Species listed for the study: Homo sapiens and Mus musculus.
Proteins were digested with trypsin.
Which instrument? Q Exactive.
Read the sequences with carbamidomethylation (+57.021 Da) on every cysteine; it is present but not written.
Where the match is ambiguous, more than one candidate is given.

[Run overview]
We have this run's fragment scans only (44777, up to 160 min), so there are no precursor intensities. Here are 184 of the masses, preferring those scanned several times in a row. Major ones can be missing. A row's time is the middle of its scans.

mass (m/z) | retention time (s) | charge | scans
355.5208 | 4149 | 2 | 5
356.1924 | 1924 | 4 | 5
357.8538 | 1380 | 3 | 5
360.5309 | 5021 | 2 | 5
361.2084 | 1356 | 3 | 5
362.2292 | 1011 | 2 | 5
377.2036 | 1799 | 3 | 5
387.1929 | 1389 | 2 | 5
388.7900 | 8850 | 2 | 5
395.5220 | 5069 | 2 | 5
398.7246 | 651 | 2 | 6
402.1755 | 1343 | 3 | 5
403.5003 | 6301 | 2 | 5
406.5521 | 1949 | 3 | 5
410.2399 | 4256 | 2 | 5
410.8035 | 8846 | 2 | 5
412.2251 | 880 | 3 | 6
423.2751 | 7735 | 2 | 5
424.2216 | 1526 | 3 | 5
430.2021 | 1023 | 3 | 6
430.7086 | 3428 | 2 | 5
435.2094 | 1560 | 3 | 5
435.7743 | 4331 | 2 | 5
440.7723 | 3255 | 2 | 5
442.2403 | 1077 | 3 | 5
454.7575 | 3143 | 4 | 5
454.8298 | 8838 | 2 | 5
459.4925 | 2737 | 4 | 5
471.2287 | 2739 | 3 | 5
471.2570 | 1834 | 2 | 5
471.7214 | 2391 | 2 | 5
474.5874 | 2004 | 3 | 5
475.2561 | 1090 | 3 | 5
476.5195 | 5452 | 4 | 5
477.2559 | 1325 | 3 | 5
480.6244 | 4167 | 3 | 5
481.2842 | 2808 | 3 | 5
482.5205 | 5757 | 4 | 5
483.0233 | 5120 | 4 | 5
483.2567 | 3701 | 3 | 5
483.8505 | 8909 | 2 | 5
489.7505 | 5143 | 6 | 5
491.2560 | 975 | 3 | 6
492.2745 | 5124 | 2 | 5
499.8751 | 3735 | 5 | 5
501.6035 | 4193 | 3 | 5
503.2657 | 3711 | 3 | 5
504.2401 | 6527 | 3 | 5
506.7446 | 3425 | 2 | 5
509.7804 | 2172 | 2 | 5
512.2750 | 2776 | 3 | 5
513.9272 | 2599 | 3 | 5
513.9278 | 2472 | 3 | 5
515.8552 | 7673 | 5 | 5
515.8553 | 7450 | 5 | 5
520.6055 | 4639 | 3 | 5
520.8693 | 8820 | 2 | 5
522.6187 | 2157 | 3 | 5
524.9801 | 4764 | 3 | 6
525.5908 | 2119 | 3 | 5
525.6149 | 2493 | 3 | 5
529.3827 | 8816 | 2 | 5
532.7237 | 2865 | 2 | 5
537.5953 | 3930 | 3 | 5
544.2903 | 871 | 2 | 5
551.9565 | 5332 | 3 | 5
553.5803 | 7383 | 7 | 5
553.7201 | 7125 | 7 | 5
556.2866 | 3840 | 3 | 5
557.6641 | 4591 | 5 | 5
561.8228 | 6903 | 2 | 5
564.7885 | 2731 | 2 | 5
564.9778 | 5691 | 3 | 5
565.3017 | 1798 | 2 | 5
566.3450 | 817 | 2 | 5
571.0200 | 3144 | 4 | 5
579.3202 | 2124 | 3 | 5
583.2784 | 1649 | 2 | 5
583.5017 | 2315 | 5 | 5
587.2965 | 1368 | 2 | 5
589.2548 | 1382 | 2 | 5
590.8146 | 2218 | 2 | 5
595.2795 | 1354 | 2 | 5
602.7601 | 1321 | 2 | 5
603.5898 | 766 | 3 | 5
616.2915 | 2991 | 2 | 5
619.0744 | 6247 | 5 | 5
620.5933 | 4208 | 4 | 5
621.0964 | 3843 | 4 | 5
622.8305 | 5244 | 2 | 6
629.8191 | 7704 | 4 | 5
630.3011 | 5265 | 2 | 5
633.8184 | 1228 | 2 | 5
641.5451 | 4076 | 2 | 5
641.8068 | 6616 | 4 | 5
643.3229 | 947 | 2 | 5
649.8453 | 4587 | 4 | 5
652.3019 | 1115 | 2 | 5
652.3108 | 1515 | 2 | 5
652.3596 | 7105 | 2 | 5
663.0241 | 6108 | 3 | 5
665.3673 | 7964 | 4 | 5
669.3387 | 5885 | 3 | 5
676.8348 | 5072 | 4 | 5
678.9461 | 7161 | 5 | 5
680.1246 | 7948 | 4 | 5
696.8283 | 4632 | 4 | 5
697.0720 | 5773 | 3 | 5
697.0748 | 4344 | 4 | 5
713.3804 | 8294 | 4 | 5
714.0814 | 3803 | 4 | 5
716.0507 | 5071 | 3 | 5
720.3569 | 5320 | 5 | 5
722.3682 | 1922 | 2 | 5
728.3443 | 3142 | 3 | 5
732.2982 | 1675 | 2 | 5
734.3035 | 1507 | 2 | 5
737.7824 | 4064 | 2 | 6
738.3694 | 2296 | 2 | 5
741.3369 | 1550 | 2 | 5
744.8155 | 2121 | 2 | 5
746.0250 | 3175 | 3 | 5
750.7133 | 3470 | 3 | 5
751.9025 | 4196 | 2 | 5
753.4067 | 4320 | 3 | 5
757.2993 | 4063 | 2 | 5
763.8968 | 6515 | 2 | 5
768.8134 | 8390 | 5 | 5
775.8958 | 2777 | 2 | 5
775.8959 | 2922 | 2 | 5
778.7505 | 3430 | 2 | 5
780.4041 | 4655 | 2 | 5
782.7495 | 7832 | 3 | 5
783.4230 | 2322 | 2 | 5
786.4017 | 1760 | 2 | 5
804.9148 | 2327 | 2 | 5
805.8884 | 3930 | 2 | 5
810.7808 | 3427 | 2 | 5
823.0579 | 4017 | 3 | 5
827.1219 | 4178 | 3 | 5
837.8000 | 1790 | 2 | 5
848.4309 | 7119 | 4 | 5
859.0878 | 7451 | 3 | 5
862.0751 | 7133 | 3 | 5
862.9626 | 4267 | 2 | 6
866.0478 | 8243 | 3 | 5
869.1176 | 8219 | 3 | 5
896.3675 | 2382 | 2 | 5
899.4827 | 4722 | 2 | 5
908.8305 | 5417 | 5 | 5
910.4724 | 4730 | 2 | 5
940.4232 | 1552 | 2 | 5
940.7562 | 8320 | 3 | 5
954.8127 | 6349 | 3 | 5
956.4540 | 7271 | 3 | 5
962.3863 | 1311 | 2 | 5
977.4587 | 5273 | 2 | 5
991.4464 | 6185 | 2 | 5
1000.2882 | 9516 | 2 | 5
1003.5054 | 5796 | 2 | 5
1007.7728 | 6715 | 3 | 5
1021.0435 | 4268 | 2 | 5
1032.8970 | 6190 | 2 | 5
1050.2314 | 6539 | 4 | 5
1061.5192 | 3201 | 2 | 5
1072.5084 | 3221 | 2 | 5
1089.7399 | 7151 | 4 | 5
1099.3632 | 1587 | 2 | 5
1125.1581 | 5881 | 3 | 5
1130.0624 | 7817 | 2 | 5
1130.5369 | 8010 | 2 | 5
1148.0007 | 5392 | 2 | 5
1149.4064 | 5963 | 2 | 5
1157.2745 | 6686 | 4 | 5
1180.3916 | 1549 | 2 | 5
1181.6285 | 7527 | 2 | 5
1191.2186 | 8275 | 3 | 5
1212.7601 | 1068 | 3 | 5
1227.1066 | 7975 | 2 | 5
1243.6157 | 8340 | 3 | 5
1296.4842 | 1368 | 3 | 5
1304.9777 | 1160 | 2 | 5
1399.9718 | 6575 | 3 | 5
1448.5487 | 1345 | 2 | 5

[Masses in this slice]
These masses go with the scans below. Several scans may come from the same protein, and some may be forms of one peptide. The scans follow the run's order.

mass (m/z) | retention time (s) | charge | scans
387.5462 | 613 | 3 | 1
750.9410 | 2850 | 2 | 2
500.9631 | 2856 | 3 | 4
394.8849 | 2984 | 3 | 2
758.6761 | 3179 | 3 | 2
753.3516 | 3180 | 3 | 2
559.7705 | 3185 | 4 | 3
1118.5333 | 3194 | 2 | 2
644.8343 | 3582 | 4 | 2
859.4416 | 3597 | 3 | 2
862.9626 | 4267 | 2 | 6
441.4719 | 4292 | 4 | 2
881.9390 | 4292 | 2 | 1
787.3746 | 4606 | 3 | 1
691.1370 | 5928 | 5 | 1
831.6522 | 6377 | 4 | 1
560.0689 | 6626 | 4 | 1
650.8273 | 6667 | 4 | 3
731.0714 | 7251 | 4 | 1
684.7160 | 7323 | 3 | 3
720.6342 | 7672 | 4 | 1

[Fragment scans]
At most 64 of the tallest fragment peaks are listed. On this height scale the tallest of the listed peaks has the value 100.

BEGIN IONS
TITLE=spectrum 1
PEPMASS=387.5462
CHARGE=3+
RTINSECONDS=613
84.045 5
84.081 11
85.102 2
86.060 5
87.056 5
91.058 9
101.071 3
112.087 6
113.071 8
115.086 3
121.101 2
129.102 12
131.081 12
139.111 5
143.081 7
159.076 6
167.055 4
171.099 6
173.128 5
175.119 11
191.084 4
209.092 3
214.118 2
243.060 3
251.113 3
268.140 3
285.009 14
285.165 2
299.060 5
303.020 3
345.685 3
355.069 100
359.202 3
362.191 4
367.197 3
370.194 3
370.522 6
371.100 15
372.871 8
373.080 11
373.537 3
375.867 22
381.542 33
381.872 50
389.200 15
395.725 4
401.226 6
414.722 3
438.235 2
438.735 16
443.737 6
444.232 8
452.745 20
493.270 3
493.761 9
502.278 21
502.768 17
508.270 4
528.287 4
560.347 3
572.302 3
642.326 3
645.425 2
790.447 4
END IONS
Sequences that fit:
1. QRVSGNTSRR [near certain]
Protein: Heterogeneous nuclear ribonucleoproteins C1/C2 (HNRNPC, P07910, Homo sapiens)
Fragment annotation:
84.045: imm Q-NH3
87.056: imm N
101.071: a1
112.087: imm R-NH3
175.119: y1
268.140: b2-NH3
285.165: b2
345.685: y6++
381.542: prec-H2O+++
381.872: prec-NH3+++
389.200: y7++
401.226: y3-NH3
438.735: y8++
493.761: b9++
508.270: y9-NH3++
528.287: b5
642.326: b6

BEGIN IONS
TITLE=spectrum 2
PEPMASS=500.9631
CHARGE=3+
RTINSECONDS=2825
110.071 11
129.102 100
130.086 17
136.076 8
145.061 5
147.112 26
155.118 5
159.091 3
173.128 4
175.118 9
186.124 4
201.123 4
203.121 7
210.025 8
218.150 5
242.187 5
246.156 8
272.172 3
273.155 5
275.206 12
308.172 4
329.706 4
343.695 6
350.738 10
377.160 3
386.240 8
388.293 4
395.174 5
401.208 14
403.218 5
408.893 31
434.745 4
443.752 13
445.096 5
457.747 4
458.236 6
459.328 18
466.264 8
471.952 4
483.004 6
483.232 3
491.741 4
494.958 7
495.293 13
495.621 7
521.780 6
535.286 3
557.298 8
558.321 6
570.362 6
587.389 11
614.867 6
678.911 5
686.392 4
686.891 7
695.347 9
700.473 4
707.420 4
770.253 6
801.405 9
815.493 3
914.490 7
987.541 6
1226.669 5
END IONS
Sequences that fit:
1. SGKLKGDDLQAIKK [near certain]
Protein: Heterogeneous nuclear ribonucleoproteins C1/C2 (HNRNPC, P07910, Homo sapiens)
Fragment annotation:
129.102: y1-H2O
130.086: y1-NH3
145.061: b2
147.112: y1
186.124: internal GK
242.187: internal KL
273.155: b3
275.206: y2
343.695: b7++
350.738: y6++
386.240: b4
388.293: y3
401.208: b8++
457.747: b9++
459.328: y4
471.952: y13+++
494.958: prec-H2O+++
495.293: prec-NH3+++
521.780: b10++
557.298: b11++
558.321: y10++
570.362: y5-NH3
587.389: y5
614.867: y11++
678.911: y12++
686.392: b7
700.473: y6
707.420: y13++
801.405: b8
815.493: y7
914.490: b9
987.541: y9
1226.669: b12

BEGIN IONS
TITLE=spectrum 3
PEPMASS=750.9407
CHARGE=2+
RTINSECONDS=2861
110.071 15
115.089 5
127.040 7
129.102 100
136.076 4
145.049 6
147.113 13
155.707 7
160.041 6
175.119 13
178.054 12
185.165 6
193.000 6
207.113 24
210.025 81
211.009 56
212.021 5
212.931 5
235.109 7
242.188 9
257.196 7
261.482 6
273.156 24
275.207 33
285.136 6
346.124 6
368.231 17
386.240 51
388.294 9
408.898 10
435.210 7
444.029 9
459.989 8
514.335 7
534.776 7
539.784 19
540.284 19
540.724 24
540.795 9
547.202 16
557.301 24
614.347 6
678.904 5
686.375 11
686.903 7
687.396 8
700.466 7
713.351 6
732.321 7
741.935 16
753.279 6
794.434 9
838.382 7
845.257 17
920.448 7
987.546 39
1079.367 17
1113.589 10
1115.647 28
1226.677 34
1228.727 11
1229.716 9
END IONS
Same neutral mass as scan 2, in a different charge state. Recurring here: scan 2's b4, b11++, b12, y1, y2, y3, y6 and y9.
Sequences that fit:
1. SGKLKGDDLQAIKK [near certain]
Protein: Heterogeneous nuclear ribonucleoproteins C1/C2 (HNRNPC, P07910, Homo sapiens)
Fragment annotation:
129.102: y1-H2O
147.113: y1
257.196: y2-H2O
273.156: b3
275.207: y2
368.231: b4-H2O
386.240: b4
388.294: y3
514.335: b5
557.301: b11++
700.466: y6
741.935: prec-H2O++
987.546: y9
1113.589: b11
1115.647: y10
1226.677: b12
1228.727: y11

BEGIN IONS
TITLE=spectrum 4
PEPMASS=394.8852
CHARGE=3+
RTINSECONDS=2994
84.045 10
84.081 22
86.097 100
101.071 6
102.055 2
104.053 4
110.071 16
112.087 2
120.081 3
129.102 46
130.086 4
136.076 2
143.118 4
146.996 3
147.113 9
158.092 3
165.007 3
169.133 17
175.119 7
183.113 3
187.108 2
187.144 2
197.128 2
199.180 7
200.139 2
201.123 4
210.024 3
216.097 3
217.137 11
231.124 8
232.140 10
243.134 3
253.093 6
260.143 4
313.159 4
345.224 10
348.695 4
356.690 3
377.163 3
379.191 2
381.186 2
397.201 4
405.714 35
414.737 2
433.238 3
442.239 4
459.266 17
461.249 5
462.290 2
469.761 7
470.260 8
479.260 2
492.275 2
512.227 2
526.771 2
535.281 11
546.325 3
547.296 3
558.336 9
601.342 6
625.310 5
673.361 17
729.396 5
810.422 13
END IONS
Sequences that fit:
1. LMKHDVNLGR [near certain]
Protein: Pre-mRNA-processing-splicing factor 8 (PRPF8, Q6P2Q9, Homo sapiens)
Fragment annotation:
84.081: imm K-NH3
86.097: imm L/I
104.053: imm M
110.071: imm H
112.087: imm R-NH3
158.092: y1-NH3
175.119: y1
217.137: a2
232.140: y2
253.093: internal HD
260.143: internal MK
313.159: b5++
345.224: y3
381.186: internal KHD
397.201: y7-NH3++
405.714: y7++
442.239: y4-NH3
459.266: y4
461.249: y8-NH3++
469.761: y8++
470.260: y8++ iso1
492.275: b4-H2O
512.227: internal MKHD
526.771: y9-NH3++
535.281: y9++
558.336: y5
625.310: b5
673.361: y6
810.422: y7

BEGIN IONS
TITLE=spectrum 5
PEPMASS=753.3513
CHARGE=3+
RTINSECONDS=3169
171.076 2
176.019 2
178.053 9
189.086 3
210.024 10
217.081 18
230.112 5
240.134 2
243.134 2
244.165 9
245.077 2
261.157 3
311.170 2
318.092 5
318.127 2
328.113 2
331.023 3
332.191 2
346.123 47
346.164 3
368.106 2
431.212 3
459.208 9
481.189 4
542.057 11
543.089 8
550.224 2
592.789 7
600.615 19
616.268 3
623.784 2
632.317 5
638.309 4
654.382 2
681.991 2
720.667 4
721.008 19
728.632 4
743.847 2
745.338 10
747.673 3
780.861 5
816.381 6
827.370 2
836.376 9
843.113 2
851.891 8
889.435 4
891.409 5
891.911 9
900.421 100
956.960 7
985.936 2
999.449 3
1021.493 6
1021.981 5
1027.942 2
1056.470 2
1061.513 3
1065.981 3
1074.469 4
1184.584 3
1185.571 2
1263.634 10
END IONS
Sequences that fit:
1. TDELPAAAPADSAREHGSQAGGK, carrying a sodium ion in place of a proton (+21.982 Da) at an undetermined site [very likely]
Protein: Clustered mitochondria protein homolog (Cluh, A0A0R4J140, Mus musculus)
Fragment annotation:
189.086: a2
217.081: b2
240.134: internal PAA
243.134: internal EL
245.077: internal DE
261.157: y3
311.170: internal PAAA
318.127: a3
328.113: b3-H2O
332.191: y4
346.123: b3
431.212: a4
459.208: b4
592.789: y12++
638.309: y20+++
745.338: y15++
747.673: prec-NH3+++
780.861: y16++
816.381: y17++
851.891: y18++
891.409: y19-H2O++
891.911: y19-NH3++
900.421: y19++
956.960: y20++
999.449: b20++
1021.493: y21++
1027.942: b21++
1056.470: b22++
1074.469: b11
1184.584: y12

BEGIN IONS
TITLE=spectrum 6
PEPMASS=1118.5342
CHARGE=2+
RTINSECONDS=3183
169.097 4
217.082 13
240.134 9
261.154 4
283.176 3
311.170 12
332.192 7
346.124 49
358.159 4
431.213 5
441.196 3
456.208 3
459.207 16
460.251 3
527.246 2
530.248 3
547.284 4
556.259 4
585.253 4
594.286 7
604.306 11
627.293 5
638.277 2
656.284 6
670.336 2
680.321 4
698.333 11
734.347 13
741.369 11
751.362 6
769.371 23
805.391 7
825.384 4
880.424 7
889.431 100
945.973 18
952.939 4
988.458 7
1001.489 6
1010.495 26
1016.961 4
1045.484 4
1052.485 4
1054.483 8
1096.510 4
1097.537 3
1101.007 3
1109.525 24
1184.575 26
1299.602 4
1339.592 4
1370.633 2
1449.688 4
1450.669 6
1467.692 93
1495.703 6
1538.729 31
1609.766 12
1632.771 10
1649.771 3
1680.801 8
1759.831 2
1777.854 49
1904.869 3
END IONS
Compared with scan 5, the neutral mass is about 21.98 Da lighter. Recurring here: scan 5's b2, b3, b4, y3, y4 and y12. Moved by the same mass, divided by the ion's charge: scan 5's b11 to 1052.485, b20++ to 988.458, b21++ to 1016.961, b22++ to 1045.484, y15++ to 734.347.
Sequences that fit:
1. TDELPAAAPADSAREHGSQAGGK [near certain]
Protein: Clustered mitochondria protein homolog (Cluh, A0A0R4J140, Mus musculus)
Fragment annotation:
169.097: internal PA
217.082: b2
240.134: internal PAA
261.154: y3
311.170: internal PAAA
332.192: y4
346.124: b3
358.159: internal DEL
431.213: a4
441.196: b4-H2O
459.207: b4
460.251: y5
547.284: y6
556.259: b5
604.306: y7
627.293: b6
670.336: a7
680.321: b7-H2O
698.333: b7
734.347: y15++
741.369: y8
751.362: b8-H2O
769.371: b8
805.391: y17++
880.424: y19-H2O++
889.431: y19++
945.973: y20++
952.939: b19++
988.458: b20++
1001.489: y21-H2O++
1010.495: y21++
1016.961: b21++
1045.484: b22++
1052.485: b11
1097.537: y11
1109.525: prec-H2O++
1184.575: y12
1299.602: y13
1370.633: y14
1449.688: y15-H2O
1450.669: y15-NH3
1467.692: y15
1495.703: b15
1538.729: y16
1609.766: y17
1632.771: b16
1680.801: y18
1759.831: y19-H2O
1777.854: y19
1904.869: b19

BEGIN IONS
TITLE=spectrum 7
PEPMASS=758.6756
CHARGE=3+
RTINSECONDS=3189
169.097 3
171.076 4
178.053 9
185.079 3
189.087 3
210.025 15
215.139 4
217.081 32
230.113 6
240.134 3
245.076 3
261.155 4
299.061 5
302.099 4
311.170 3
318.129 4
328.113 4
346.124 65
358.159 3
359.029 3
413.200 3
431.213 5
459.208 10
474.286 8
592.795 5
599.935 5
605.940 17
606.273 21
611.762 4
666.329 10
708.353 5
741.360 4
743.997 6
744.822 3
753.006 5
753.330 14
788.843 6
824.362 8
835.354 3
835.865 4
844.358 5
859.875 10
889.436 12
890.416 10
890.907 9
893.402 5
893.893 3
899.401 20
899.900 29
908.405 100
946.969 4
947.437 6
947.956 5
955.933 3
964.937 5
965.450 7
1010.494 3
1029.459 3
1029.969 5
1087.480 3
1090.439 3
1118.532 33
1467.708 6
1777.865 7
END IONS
Compared with scan 6, the neutral mass is about 37.95 Da heavier. The peaks in common include scan 6's b2, b3, b4, y3 and y8. Moved by the same mass, divided by the ion's charge: scan 6's b11 to 1090.439, y15++ to 753.330, y17++ to 824.362, y19++ to 908.405, y20++ to 964.937.
Sequences that fit:
1. TDELPAAAPADSAREHGSQAGGK + a potassium ion in place of a proton (+37.956 Da) (site open) [very likely]
Protein: Clustered mitochondria protein homolog (Cluh, A0A0R4J140, Mus musculus)
Fragment annotation:
169.097: internal PA
189.087: a2
217.081: b2
240.134: internal PAA
245.076: internal DE
261.155: y3
311.170: internal PAAA
318.129: a3
328.113: b3-H2O
346.124: b3
358.159: internal DEL
431.213: a4
459.208: b4
592.795: y12++
741.360: y8
744.822: y15-NH3++
753.006: prec-NH3+++
753.330: y15++
788.843: y16++
824.362: y17++
835.865: b16++
859.875: y18++
899.401: y19-H2O++
899.900: y19-NH3++
908.405: y19++
955.933: y20-H2O++
964.937: y20++
1029.459: y21++
1029.969: y21++ iso1
1090.439: b11

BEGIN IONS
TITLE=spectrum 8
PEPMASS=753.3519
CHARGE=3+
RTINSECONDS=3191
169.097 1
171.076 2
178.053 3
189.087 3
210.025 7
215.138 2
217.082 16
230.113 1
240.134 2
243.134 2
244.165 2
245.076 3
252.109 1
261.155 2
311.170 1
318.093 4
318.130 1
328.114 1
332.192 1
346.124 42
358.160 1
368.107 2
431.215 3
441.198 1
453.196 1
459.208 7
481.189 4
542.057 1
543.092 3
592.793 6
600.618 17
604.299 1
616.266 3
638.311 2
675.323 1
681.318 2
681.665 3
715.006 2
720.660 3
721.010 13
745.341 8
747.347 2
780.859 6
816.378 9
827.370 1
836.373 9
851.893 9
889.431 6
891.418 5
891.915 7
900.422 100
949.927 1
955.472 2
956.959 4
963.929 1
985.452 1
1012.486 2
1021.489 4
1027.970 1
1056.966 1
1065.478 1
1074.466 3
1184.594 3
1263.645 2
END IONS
The same precursor as scan 5 and at about the same time. The peaks in common include scan 5's y15++, y16++, y17++, y18++, y19++, y20++, y20+++ and y21++.
Sequences that fit:
1. TDELPAAAPADSAREHGSQAGGK + a sodium ion in place of a proton (+21.982 Da) (site open) [very likely]
Protein: Clustered mitochondria protein homolog (Cluh, A0A0R4J140, Mus musculus)
Fragment annotation:
169.097: internal PA
189.087: a2
215.138: internal EL-CO
217.082: b2
240.134: internal PAA
243.134: internal EL
245.076: internal DE
261.155: y3
311.170: internal PAAA
318.130: a3
328.114: b3-H2O
332.192: y4
346.124: b3
358.160: internal DEL
431.215: a4
441.198: b4-H2O
459.208: b4
592.793: y12++
604.299: y7
638.311: y20+++
745.341: y15++
747.347: prec-H2O+++
780.859: y16++
816.378: y17++
851.893: y18++
891.418: y19-H2O++
891.915: y19-NH3++
900.422: y19++
956.959: y20++
963.929: b19++
1012.486: y21-H2O++
1021.489: y21++
1027.970: b21++
1074.466: b11

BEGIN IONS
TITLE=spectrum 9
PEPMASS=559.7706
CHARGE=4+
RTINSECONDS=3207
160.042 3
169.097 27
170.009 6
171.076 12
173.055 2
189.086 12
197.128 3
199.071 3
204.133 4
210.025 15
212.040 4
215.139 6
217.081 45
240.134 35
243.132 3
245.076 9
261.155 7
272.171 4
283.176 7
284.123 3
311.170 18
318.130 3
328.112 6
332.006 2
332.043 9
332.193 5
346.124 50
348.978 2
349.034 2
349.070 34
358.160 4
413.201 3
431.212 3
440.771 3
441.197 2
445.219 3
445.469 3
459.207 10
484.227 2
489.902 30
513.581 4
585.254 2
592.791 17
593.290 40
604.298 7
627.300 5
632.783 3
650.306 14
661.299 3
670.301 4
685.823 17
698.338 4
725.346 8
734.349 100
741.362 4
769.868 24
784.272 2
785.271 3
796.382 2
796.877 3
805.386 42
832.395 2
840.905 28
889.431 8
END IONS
Same neutral mass as scan 6, in a different charge state and at about the same time. Recurring here: scan 6's b7, y3, y4, y7, y8, y15++, y17++ and y19++.
Sequences that fit:
1. TDELPAAAPADSAREHGSQAGGK [near certain]
Protein: Clustered mitochondria protein homolog (Cluh, A0A0R4J140, Mus musculus)
Fragment annotation:
169.097: internal PA
189.086: a2
199.071: b2-H2O
204.133: y2
215.139: internal EL-CO
217.081: b2
240.134: internal PAA
243.132: internal EL
245.076: internal DE
261.155: y3
284.123: internal PAD
311.170: internal PAAA
318.130: a3
328.112: b3-H2O
332.193: y4
346.124: b3
358.160: internal DEL
431.212: a4
441.197: b4-H2O
459.207: b4
489.902: y15+++
513.581: y16+++
592.791: y12++
593.290: y19+++
604.298: y7
627.300: b6
650.306: y13++
685.823: y14++
698.338: b7
725.346: y15-H2O++
734.349: y15++
741.362: y8
769.868: y16++
796.382: y17-H2O++
796.877: y17-NH3++
805.386: y17++
832.395: y18-NH3++
840.905: y18++
889.431: y19++

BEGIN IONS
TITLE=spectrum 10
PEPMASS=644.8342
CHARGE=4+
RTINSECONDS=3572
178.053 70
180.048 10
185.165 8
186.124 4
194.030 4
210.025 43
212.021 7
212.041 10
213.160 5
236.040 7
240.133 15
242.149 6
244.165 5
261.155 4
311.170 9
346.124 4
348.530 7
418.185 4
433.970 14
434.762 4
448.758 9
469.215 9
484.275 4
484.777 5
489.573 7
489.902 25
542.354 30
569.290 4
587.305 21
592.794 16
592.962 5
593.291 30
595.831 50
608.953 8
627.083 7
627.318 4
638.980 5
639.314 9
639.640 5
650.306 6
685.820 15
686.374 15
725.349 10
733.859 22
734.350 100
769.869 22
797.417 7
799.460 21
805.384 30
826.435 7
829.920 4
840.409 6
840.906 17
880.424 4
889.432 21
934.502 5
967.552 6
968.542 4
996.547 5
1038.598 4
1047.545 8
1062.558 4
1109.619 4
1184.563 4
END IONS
Against scan 6, the neutral mass is about 340.25 Da heavier. Recurring here: scan 6's y3, y12, y15++, y17++ and y19++. Moved by the same mass: scan 6's b3 to 686.374 (b6 here), b4 to 799.460 (b7 here), b6 to 967.552 (b9 here), b8 to 1109.619 (b11 here).
Sequences that fit:
1. VIKTDELPAAAPADSAREHGSQAGGK [very likely]
Protein: Clustered mitochondria protein homolog (Cluh, A0A0R4J140, Mus musculus)
Fragment annotation:
185.165: a2
186.124: y2-H2O
213.160: b2
240.133: internal PAA
261.155: y3
311.170: internal PAAA
346.124: internal TDE
448.758: b8++
484.275: b9++
489.902: y15+++
592.794: y12++
593.291: y19+++
650.306: y13++
685.820: y14++
686.374: b6
725.349: y15-H2O++
734.350: y15++
769.869: y16++
799.460: b7
805.384: y17++
840.906: y18++
880.424: y19-H2O++
889.432: y19++
967.552: b9
1109.619: b11
1184.563: y12

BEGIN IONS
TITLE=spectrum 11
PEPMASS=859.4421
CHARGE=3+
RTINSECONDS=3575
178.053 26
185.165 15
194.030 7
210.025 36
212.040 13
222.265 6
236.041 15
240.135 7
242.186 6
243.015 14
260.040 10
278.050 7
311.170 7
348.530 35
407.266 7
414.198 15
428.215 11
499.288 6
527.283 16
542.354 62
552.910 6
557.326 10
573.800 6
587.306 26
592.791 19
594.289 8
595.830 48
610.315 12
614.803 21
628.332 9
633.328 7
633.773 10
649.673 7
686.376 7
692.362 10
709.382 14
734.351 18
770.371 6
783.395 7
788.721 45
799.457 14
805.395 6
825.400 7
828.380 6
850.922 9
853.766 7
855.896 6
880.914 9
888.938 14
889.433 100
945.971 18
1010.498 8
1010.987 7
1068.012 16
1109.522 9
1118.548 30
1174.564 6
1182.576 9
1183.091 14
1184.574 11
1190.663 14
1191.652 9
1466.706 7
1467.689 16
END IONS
Same neutral mass as scan 10, in a different charge state and at about the same time. Recurring here: scan 10's b6, b7, y12, y12++, y15++, y17++ and y19++.
Sequences that fit:
1. VIKTDELPAAAPADSAREHGSQAGGK [very likely]
Protein: Clustered mitochondria protein homolog (Cluh, A0A0R4J140, Mus musculus)
Fragment annotation:
185.165: a2
240.135: internal PAA
311.170: internal PAAA
557.326: b5
592.791: y12++
686.376: b6
734.351: y15++
788.721: y24+++
799.457: b7
805.395: y17++
853.766: prec-NH3+++
880.914: y19-NH3++
889.433: y19++
945.971: y20++
1010.498: y21++
1068.012: y22++
1109.522: y23-H2O++
1118.548: y23++
1182.576: y24++
1184.574: y12
1467.689: y15

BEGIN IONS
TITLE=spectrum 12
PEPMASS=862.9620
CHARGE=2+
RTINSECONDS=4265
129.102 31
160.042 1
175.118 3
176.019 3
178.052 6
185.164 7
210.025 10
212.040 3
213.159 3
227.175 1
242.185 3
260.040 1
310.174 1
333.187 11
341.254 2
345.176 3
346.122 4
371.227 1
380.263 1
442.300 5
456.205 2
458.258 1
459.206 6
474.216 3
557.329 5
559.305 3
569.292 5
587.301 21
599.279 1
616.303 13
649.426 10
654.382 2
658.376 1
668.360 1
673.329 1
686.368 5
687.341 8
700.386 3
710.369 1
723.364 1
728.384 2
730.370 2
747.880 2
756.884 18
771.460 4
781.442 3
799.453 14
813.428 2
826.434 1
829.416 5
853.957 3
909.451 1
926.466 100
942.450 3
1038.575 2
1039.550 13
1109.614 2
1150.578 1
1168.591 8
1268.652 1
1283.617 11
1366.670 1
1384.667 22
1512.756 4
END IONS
Relative to scan 11, this peptide measures about 851.40 Da lighter. The peaks in common include scan 11's b5, b6 and b7. Shifted by that mass, divided by the ion's charge: scan 11's y12 to 333.187 (y3 here), y15 to 616.303 (y6 here), y24++ to 756.884 (y15++ here).
Sequences that fit:
1. VIKTDELPAAAPADSAR [near certain]
Protein: Clustered mitochondria protein homolog (Cluh, A0A0R4J140, Mus musculus)
Fragment annotation:
175.118: y1
185.164: a2
213.159: b2
242.185: internal IK
333.187: y3
341.254: b3
345.176: internal KTD
346.122: internal TDE
442.300: b4
458.258: internal IKTD
459.206: internal TDEL
474.216: internal KTDE
557.329: b5
599.279: y6-NH3
616.303: y6
658.376: a6
668.360: b6-H2O
686.368: b6
687.341: y7
747.880: y15-H2O++
756.884: y15++
771.460: a7
781.442: b7-H2O
799.453: b7
813.428: y16++
829.416: y9
853.957: prec-H2O++
926.466: y10
1038.575: b10
1039.550: y11
1109.614: b11
1150.578: y12-H2O
1168.591: y12
1283.617: y13
1384.667: y14
1512.756: y15

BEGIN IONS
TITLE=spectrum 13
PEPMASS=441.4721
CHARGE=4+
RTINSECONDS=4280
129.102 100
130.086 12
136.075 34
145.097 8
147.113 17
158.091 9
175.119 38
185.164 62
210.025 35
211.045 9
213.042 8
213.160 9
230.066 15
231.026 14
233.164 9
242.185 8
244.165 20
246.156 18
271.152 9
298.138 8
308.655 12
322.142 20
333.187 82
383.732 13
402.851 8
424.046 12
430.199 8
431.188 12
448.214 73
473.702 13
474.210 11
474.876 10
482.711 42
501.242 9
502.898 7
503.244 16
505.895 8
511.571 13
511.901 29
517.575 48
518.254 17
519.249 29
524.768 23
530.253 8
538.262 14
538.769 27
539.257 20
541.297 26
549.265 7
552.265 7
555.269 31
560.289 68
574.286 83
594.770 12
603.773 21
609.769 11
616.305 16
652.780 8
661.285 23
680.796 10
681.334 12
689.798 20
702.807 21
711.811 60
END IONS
Sequences that fit: no peptide assigned

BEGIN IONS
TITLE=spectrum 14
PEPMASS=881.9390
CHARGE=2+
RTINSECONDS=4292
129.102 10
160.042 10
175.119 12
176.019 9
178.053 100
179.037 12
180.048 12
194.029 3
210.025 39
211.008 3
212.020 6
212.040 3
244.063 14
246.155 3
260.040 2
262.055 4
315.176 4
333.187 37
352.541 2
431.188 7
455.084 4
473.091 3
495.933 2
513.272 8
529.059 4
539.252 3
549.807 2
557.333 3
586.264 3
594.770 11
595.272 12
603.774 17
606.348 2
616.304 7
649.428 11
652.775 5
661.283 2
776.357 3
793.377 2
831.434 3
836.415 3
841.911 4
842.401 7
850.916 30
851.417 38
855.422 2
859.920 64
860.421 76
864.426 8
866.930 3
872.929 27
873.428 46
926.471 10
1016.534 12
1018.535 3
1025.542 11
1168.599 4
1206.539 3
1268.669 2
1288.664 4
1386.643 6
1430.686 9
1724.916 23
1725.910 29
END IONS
Sequences that fit: no confident match

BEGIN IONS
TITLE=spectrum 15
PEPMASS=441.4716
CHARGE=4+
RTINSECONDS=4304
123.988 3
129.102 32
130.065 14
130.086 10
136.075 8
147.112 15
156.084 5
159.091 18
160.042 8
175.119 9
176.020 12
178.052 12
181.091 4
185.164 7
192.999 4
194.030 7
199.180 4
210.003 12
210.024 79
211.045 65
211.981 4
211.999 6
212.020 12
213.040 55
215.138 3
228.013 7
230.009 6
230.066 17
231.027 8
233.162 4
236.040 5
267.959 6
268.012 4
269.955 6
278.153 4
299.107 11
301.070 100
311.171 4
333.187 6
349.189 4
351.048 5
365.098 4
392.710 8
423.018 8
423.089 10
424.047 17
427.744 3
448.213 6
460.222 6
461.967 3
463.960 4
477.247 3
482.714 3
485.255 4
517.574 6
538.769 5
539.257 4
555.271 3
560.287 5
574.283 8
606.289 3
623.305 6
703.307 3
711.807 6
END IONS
Sequences that fit: unidentified

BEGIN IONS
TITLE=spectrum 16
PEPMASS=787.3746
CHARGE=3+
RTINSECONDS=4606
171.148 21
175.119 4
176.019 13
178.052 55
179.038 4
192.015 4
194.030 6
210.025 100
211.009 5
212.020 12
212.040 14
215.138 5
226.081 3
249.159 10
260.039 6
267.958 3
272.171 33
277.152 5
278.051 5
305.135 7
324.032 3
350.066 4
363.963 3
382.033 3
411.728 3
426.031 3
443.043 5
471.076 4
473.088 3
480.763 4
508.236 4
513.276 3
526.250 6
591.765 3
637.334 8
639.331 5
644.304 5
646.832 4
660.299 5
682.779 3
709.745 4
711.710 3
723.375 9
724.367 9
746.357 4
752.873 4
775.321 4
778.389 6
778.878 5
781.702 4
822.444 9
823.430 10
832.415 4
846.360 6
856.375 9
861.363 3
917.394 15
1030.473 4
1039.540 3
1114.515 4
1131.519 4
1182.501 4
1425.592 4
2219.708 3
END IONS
Sequences that fit:
1. YLTEHPDPN[Deamidated]NENIVGYNNKK [likely]
2. YLTEHPDPNN[Deamidated]ENIVGYNNKK [long shot]
Protein: Pre-mRNA-processing-splicing factor 8 (PRPF8, Q6P2Q9, Homo sapiens)
Fragment annotation, taking the likeliest candidate:
249.159: a2
277.152: b2
411.728: y7++
591.765: b10++
644.304: b5
646.832: y11++
723.375: y6
752.873: y13++
781.702: prec-NH3+++
822.444: y7
856.375: b7
1182.501: b10
1425.592: b12

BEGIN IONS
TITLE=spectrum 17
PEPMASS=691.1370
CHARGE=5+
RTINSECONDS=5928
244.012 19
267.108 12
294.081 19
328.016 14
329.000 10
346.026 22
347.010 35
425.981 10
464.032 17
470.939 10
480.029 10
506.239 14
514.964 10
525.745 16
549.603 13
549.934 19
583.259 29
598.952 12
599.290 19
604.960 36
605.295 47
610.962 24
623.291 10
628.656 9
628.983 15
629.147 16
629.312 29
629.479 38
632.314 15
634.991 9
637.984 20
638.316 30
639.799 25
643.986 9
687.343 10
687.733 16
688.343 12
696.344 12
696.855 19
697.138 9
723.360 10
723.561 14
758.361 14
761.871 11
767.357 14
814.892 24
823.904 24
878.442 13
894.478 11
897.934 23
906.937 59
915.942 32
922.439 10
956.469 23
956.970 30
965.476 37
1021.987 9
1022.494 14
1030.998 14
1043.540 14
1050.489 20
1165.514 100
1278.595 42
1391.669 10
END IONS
Sequences that fit:
1. EHGSQAGGKGRPNAADLPSVMLLN[Deamidated]GDCSENLKK [very likely]
Protein: Clustered mitochondria protein homolog (Cluh, A0A0R4J140, Mus musculus)
Fragment annotation:
267.108: b2
525.745: y9++
549.603: b17+++
549.934: b17+++ iso1
583.259: y10++
610.962: b19+++
639.799: y11++
643.986: b20+++
687.343: y12-H2O++
687.733: prec-NH3^5
696.344: y12++
758.361: b16-H2O++
761.871: y13++
767.357: b16++
814.892: b17-H2O++
823.904: b17++
878.442: y7
906.937: b19-H2O++
915.942: b19++
956.469: b20-H2O++
956.970: b20-NH3++
965.476: b20++
1021.987: b21-H2O++
1022.494: b21-NH3++
1030.998: b21++
1050.489: y9
1165.514: y10
1278.595: y11
1391.669: y12

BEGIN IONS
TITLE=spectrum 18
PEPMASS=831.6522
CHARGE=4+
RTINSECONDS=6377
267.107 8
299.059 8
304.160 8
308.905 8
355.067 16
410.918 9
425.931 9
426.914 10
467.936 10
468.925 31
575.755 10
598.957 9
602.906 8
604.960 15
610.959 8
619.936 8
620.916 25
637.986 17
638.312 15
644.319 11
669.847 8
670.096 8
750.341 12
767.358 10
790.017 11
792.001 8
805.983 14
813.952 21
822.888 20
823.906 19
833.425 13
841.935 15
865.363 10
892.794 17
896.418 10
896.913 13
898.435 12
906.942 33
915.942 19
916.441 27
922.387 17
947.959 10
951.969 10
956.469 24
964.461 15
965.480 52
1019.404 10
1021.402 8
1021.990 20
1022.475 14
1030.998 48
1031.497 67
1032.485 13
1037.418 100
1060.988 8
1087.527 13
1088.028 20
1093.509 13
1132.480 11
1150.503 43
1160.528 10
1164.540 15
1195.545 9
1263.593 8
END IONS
Compared with scan 17, the neutral mass is about 128.07 Da lighter. Recurring here: that scan's b2, b16++, b17++, b19++, b19+++, b20++ and b21++. Shifted by that mass, divided by the ion's charge: scan 17's y11 to 1150.503 (y10 here), y11++ to 575.755 (y10++ here), y12 to 1263.593 (y11 here).
Sequences that fit:
1. EHGSQAGGKGRPNAADLPSVMLLN[Deamidated]GDCSENLK [very likely]
Protein: Clustered mitochondria protein homolog (Cluh, A0A0R4J140, Mus musculus)
Fragment annotation:
267.107: b2
575.755: y10++
610.959: b19+++
750.341: y6
767.358: b16++
823.906: b17++
865.363: y7
906.942: b19-H2O++
915.942: b19++
916.441: b19++ iso1
922.387: y8
956.469: b20-H2O++
965.480: b20++
1019.404: y9-H2O
1021.990: b21-H2O++
1022.475: b21-NH3++
1030.998: b21++
1031.497: b21++ iso1
1037.418: y9
1087.527: b22++
1088.028: b22++ iso1
1132.480: y10-H2O
1150.503: y10
1263.593: y11

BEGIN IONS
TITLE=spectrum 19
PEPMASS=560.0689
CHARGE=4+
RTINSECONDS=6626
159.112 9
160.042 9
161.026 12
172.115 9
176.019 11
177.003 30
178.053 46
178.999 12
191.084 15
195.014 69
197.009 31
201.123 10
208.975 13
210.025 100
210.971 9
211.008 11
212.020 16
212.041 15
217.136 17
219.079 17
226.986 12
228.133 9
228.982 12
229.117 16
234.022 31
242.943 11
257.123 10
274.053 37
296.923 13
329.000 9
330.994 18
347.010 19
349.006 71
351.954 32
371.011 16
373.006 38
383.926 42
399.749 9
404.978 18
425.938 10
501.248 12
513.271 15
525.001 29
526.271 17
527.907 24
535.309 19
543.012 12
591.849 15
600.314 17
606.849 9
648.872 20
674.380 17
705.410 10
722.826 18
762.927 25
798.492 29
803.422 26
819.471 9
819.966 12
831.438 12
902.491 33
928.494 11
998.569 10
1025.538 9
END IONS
Sequences that fit:
1. MIAGQVLDINLAAEPKVNRGK [very likely]
Protein: Heterogeneous nuclear ribonucleoproteins C1/C2 (HNRNPC, P07910, Homo sapiens)
Fragment annotation:
217.136: a2
399.749: y7++
501.248: b5
535.309: y10++
591.849: y11++
600.314: b6
648.872: y12++
705.410: y13++
762.927: y14++
798.492: y7
819.471: y15++
819.966: y15++ iso1
998.569: y9

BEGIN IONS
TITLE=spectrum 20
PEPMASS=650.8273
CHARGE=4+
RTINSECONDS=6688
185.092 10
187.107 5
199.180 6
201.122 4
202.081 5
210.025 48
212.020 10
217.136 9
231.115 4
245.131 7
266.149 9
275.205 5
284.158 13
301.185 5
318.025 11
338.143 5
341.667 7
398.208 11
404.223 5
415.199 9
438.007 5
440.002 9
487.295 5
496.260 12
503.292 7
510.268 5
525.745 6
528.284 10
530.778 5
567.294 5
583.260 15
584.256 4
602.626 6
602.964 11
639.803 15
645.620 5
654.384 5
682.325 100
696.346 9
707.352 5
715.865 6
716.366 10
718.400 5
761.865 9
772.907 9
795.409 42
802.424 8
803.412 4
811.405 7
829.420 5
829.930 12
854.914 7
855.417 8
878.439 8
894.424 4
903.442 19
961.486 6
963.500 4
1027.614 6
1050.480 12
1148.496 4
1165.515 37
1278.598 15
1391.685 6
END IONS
Compared with scan 17, the neutral mass is about 851.37 Da lighter. Recurring here: scan 17's y9++, y10, y10++, y11, y11++, y12, y12++ and y13++. Shifted by that mass, divided by the ion's charge: that scan's b16++ to 341.667 (b7++ here).
Sequences that fit:
1. GRPNAADLPSVMLLN[Deamidated]GDCSENLKK [near certain]
Protein: Clustered mitochondria protein homolog (Cluh, A0A0R4J140, Mus musculus)
Fragment annotation:
185.092: internal PS
187.107: internal SV
217.136: internal ML-CO
231.115: internal VM
245.131: internal ML
266.149: internal PSV-H2O
275.205: y2
284.158: internal PSV
341.667: b7++
398.208: b8++
415.199: internal PSVM
496.260: b5
525.745: y9++
528.284: internal PSVML
530.778: b11-H2O++
567.294: b6
583.260: y10++
602.626: y16+++
602.964: y16+++ iso1
639.803: y11++
682.325: b7
696.346: y12++
718.400: y6
761.865: y13++
795.409: b8
811.405: y14++
854.914: y15++
855.417: y15++ iso1
878.439: y7
894.424: y16-H2O++
903.442: y16++
961.486: b10-H2O
1050.480: y9
1148.496: y10-NH3
1165.515: y10
1278.598: y11
1391.685: y12

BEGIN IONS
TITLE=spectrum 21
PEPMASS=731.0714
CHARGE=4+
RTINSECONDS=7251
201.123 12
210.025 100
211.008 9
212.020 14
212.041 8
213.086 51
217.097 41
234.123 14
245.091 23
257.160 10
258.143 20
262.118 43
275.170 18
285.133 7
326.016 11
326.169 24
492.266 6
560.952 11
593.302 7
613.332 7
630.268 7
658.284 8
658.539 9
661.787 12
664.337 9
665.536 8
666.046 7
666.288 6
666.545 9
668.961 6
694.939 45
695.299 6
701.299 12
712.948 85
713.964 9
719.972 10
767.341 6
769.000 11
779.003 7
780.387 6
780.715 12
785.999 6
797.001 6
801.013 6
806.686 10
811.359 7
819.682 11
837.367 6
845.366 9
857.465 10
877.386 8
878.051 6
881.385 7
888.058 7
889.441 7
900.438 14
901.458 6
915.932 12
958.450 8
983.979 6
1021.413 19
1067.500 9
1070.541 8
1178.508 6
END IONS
Sequences that fit: no reliable match

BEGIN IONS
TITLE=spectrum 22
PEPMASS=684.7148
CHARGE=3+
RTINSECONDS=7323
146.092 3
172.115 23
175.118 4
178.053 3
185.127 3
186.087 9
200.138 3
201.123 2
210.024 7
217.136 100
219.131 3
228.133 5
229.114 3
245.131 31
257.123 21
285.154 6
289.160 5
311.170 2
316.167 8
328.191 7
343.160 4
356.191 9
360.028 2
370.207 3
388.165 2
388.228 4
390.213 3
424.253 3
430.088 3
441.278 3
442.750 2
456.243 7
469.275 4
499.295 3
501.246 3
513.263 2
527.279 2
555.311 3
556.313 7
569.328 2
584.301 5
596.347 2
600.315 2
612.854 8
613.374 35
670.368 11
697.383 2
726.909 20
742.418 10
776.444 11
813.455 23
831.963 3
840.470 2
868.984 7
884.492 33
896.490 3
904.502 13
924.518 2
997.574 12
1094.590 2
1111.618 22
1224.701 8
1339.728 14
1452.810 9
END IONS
Compared with scan 19, the neutral mass is about 185.12 Da lighter. The peaks in common include scan 19's b5 and b6. Shifted by that mass, divided by the ion's charge: scan 19's y7 to 613.374 (y5 here), y9 to 813.455 (y7 here), y10++ to 442.750 (y8++ here), y11++ to 499.295 (y9++ here), y12++ to 556.313 (y10++ here).
Sequences that fit:
1. MIAGQVLDINLAAEPKVNR [near certain]
Protein: Heterogeneous nuclear ribonucleoproteins C1/C2 (HNRNPC, P07910, Homo sapiens)
Fragment annotation:
175.118: y1
185.127: internal IA
186.087: internal GQ
200.138: internal QV-CO
217.136: a2
228.133: internal QV
245.131: b2
257.123: internal AGQ
285.154: internal GQV
289.160: y2
316.167: b3
343.160: internal DIN
356.191: internal AGQV
370.207: internal IAGQ
388.228: y3
442.750: y8++
456.243: internal QVLD
499.295: y9++
501.246: b5
556.313: y10++
596.347: y5-NH3
600.315: b6
612.854: y11++
613.374: y5
670.368: y12++
726.909: y13++
742.418: y6
776.444: y14++
813.455: y7
831.963: y15-NH3++
840.470: y15++
868.984: y16++
884.492: y8
904.502: y17++
997.574: y9
1094.590: y10-NH3
1111.618: y10
1224.701: y11
1339.728: y12
1452.810: y13

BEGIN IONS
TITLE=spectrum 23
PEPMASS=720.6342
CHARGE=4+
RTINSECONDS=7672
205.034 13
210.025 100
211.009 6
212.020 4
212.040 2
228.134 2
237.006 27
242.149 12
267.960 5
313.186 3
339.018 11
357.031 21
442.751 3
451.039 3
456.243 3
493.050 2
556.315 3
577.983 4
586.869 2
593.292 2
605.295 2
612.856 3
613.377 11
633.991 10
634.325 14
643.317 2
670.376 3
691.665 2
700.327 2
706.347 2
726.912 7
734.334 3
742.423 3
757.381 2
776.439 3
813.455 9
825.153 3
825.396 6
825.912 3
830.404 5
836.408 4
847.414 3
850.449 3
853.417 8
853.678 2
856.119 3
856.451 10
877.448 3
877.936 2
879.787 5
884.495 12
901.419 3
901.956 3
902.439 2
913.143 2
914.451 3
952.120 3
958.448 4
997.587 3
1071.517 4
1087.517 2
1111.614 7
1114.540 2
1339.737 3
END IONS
Sequences that fit:
1. AAVAGEDGRMIAGQVLDINLAAEPKVNR selected as M+1 [likely]
2. AAVAGEDGRMIAGQ[Deamidated]VLDINLAAEPKVNR [long shot]
Protein: Heterogeneous nuclear ribonucleoproteins C1/C2 (HNRNPC, P07910, Homo sapiens)
Fragment annotation, taking the likeliest candidate:
228.134: internal VAG
242.149: b3
313.186: b4
442.751: y8++
456.243: internal QVLD
556.315: y10++
612.856: y11++
613.377: y5
670.376: y12++
726.912: y13++
742.423: y6
776.439: y14++
813.455: y7
856.119: y24+++
856.451: y24+++ iso1
879.787: y25+++
884.495: y8
958.448: b10
997.587: y9
1071.517: b11
1111.614: y10
1339.737: y12

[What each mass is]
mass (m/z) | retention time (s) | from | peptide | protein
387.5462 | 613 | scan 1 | QRVSGNTSRR | HNRNPC
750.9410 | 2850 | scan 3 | SGKLKGDDLQAIKK | HNRNPC
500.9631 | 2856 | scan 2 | SGKLKGDDLQAIKK | HNRNPC
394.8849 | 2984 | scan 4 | LMKHDVNLGR | PRPF8
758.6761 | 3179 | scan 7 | TDELPAAAPADSAREHGSQAGGK and a potassium ion in place of a proton (+37.956 Da), position not fixed by the fragments | Cluh
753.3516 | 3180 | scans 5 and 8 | TDELPAAAPADSAREHGSQAGGK, carrying a sodium ion in place of a proton (+21.982 Da) at an undetermined site | Cluh
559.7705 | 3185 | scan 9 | TDELPAAAPADSAREHGSQAGGK | Cluh
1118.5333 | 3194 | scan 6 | TDELPAAAPADSAREHGSQAGGK | Cluh
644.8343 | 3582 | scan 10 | VIKTDELPAAAPADSAREHGSQAGGK | Cluh
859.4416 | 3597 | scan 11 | VIKTDELPAAAPADSAREHGSQAGGK | Cluh
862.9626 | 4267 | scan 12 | VIKTDELPAAAPADSAR | Cluh
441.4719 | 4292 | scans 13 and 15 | no label | -
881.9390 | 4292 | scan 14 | no label | -
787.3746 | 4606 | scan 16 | YLTEHPDPN[Deamidated]NENIVGYNNKK (site uncertain) | PRPF8
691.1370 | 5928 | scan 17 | EHGSQAGGKGRPNAADLPSVMLLN[Deamidated]GDCSENLKK | Cluh
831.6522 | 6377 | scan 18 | EHGSQAGGKGRPNAADLPSVMLLN[Deamidated]GDCSENLK | Cluh
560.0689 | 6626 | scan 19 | MIAGQVLDINLAAEPKVNRGK | HNRNPC
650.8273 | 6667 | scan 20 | GRPNAADLPSVMLLN[Deamidated]GDCSENLKK | Cluh
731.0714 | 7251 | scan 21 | no label | -
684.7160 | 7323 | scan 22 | MIAGQVLDINLAAEPKVNR | HNRNPC
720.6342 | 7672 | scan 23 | AAVAGEDGRMIAGQVLDINLAAEPKVNR selected as M+1 (uncertain) | HNRNPC

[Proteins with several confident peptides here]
- Scans 1, 2, 3, 19, 22 and 23: 5 peptides of Heterogeneous nuclear ribonucleoproteins C1/C2 (HNRNPC, P07910, Homo sapiens). These scans cover residues 65-94, 159-168 and 185-198 of its 306 residues.
- Scans 4 and 16: 2 peptides of Pre-mRNA-processing-splicing factor 8 (PRPF8, Q6P2Q9, Homo sapiens). These scans cover residues 1113-1132 and 1142-1151 of its 2335 residues.
- Scans 5, 6, 7, 8, 9, 10, 11, 12, 17, 18 and 20: 6 peptides of Clustered mitochondria protein homolog (Cluh, A0A0R4J140, Mus musculus). These scans cover residues 2-51 of its 1353 residues.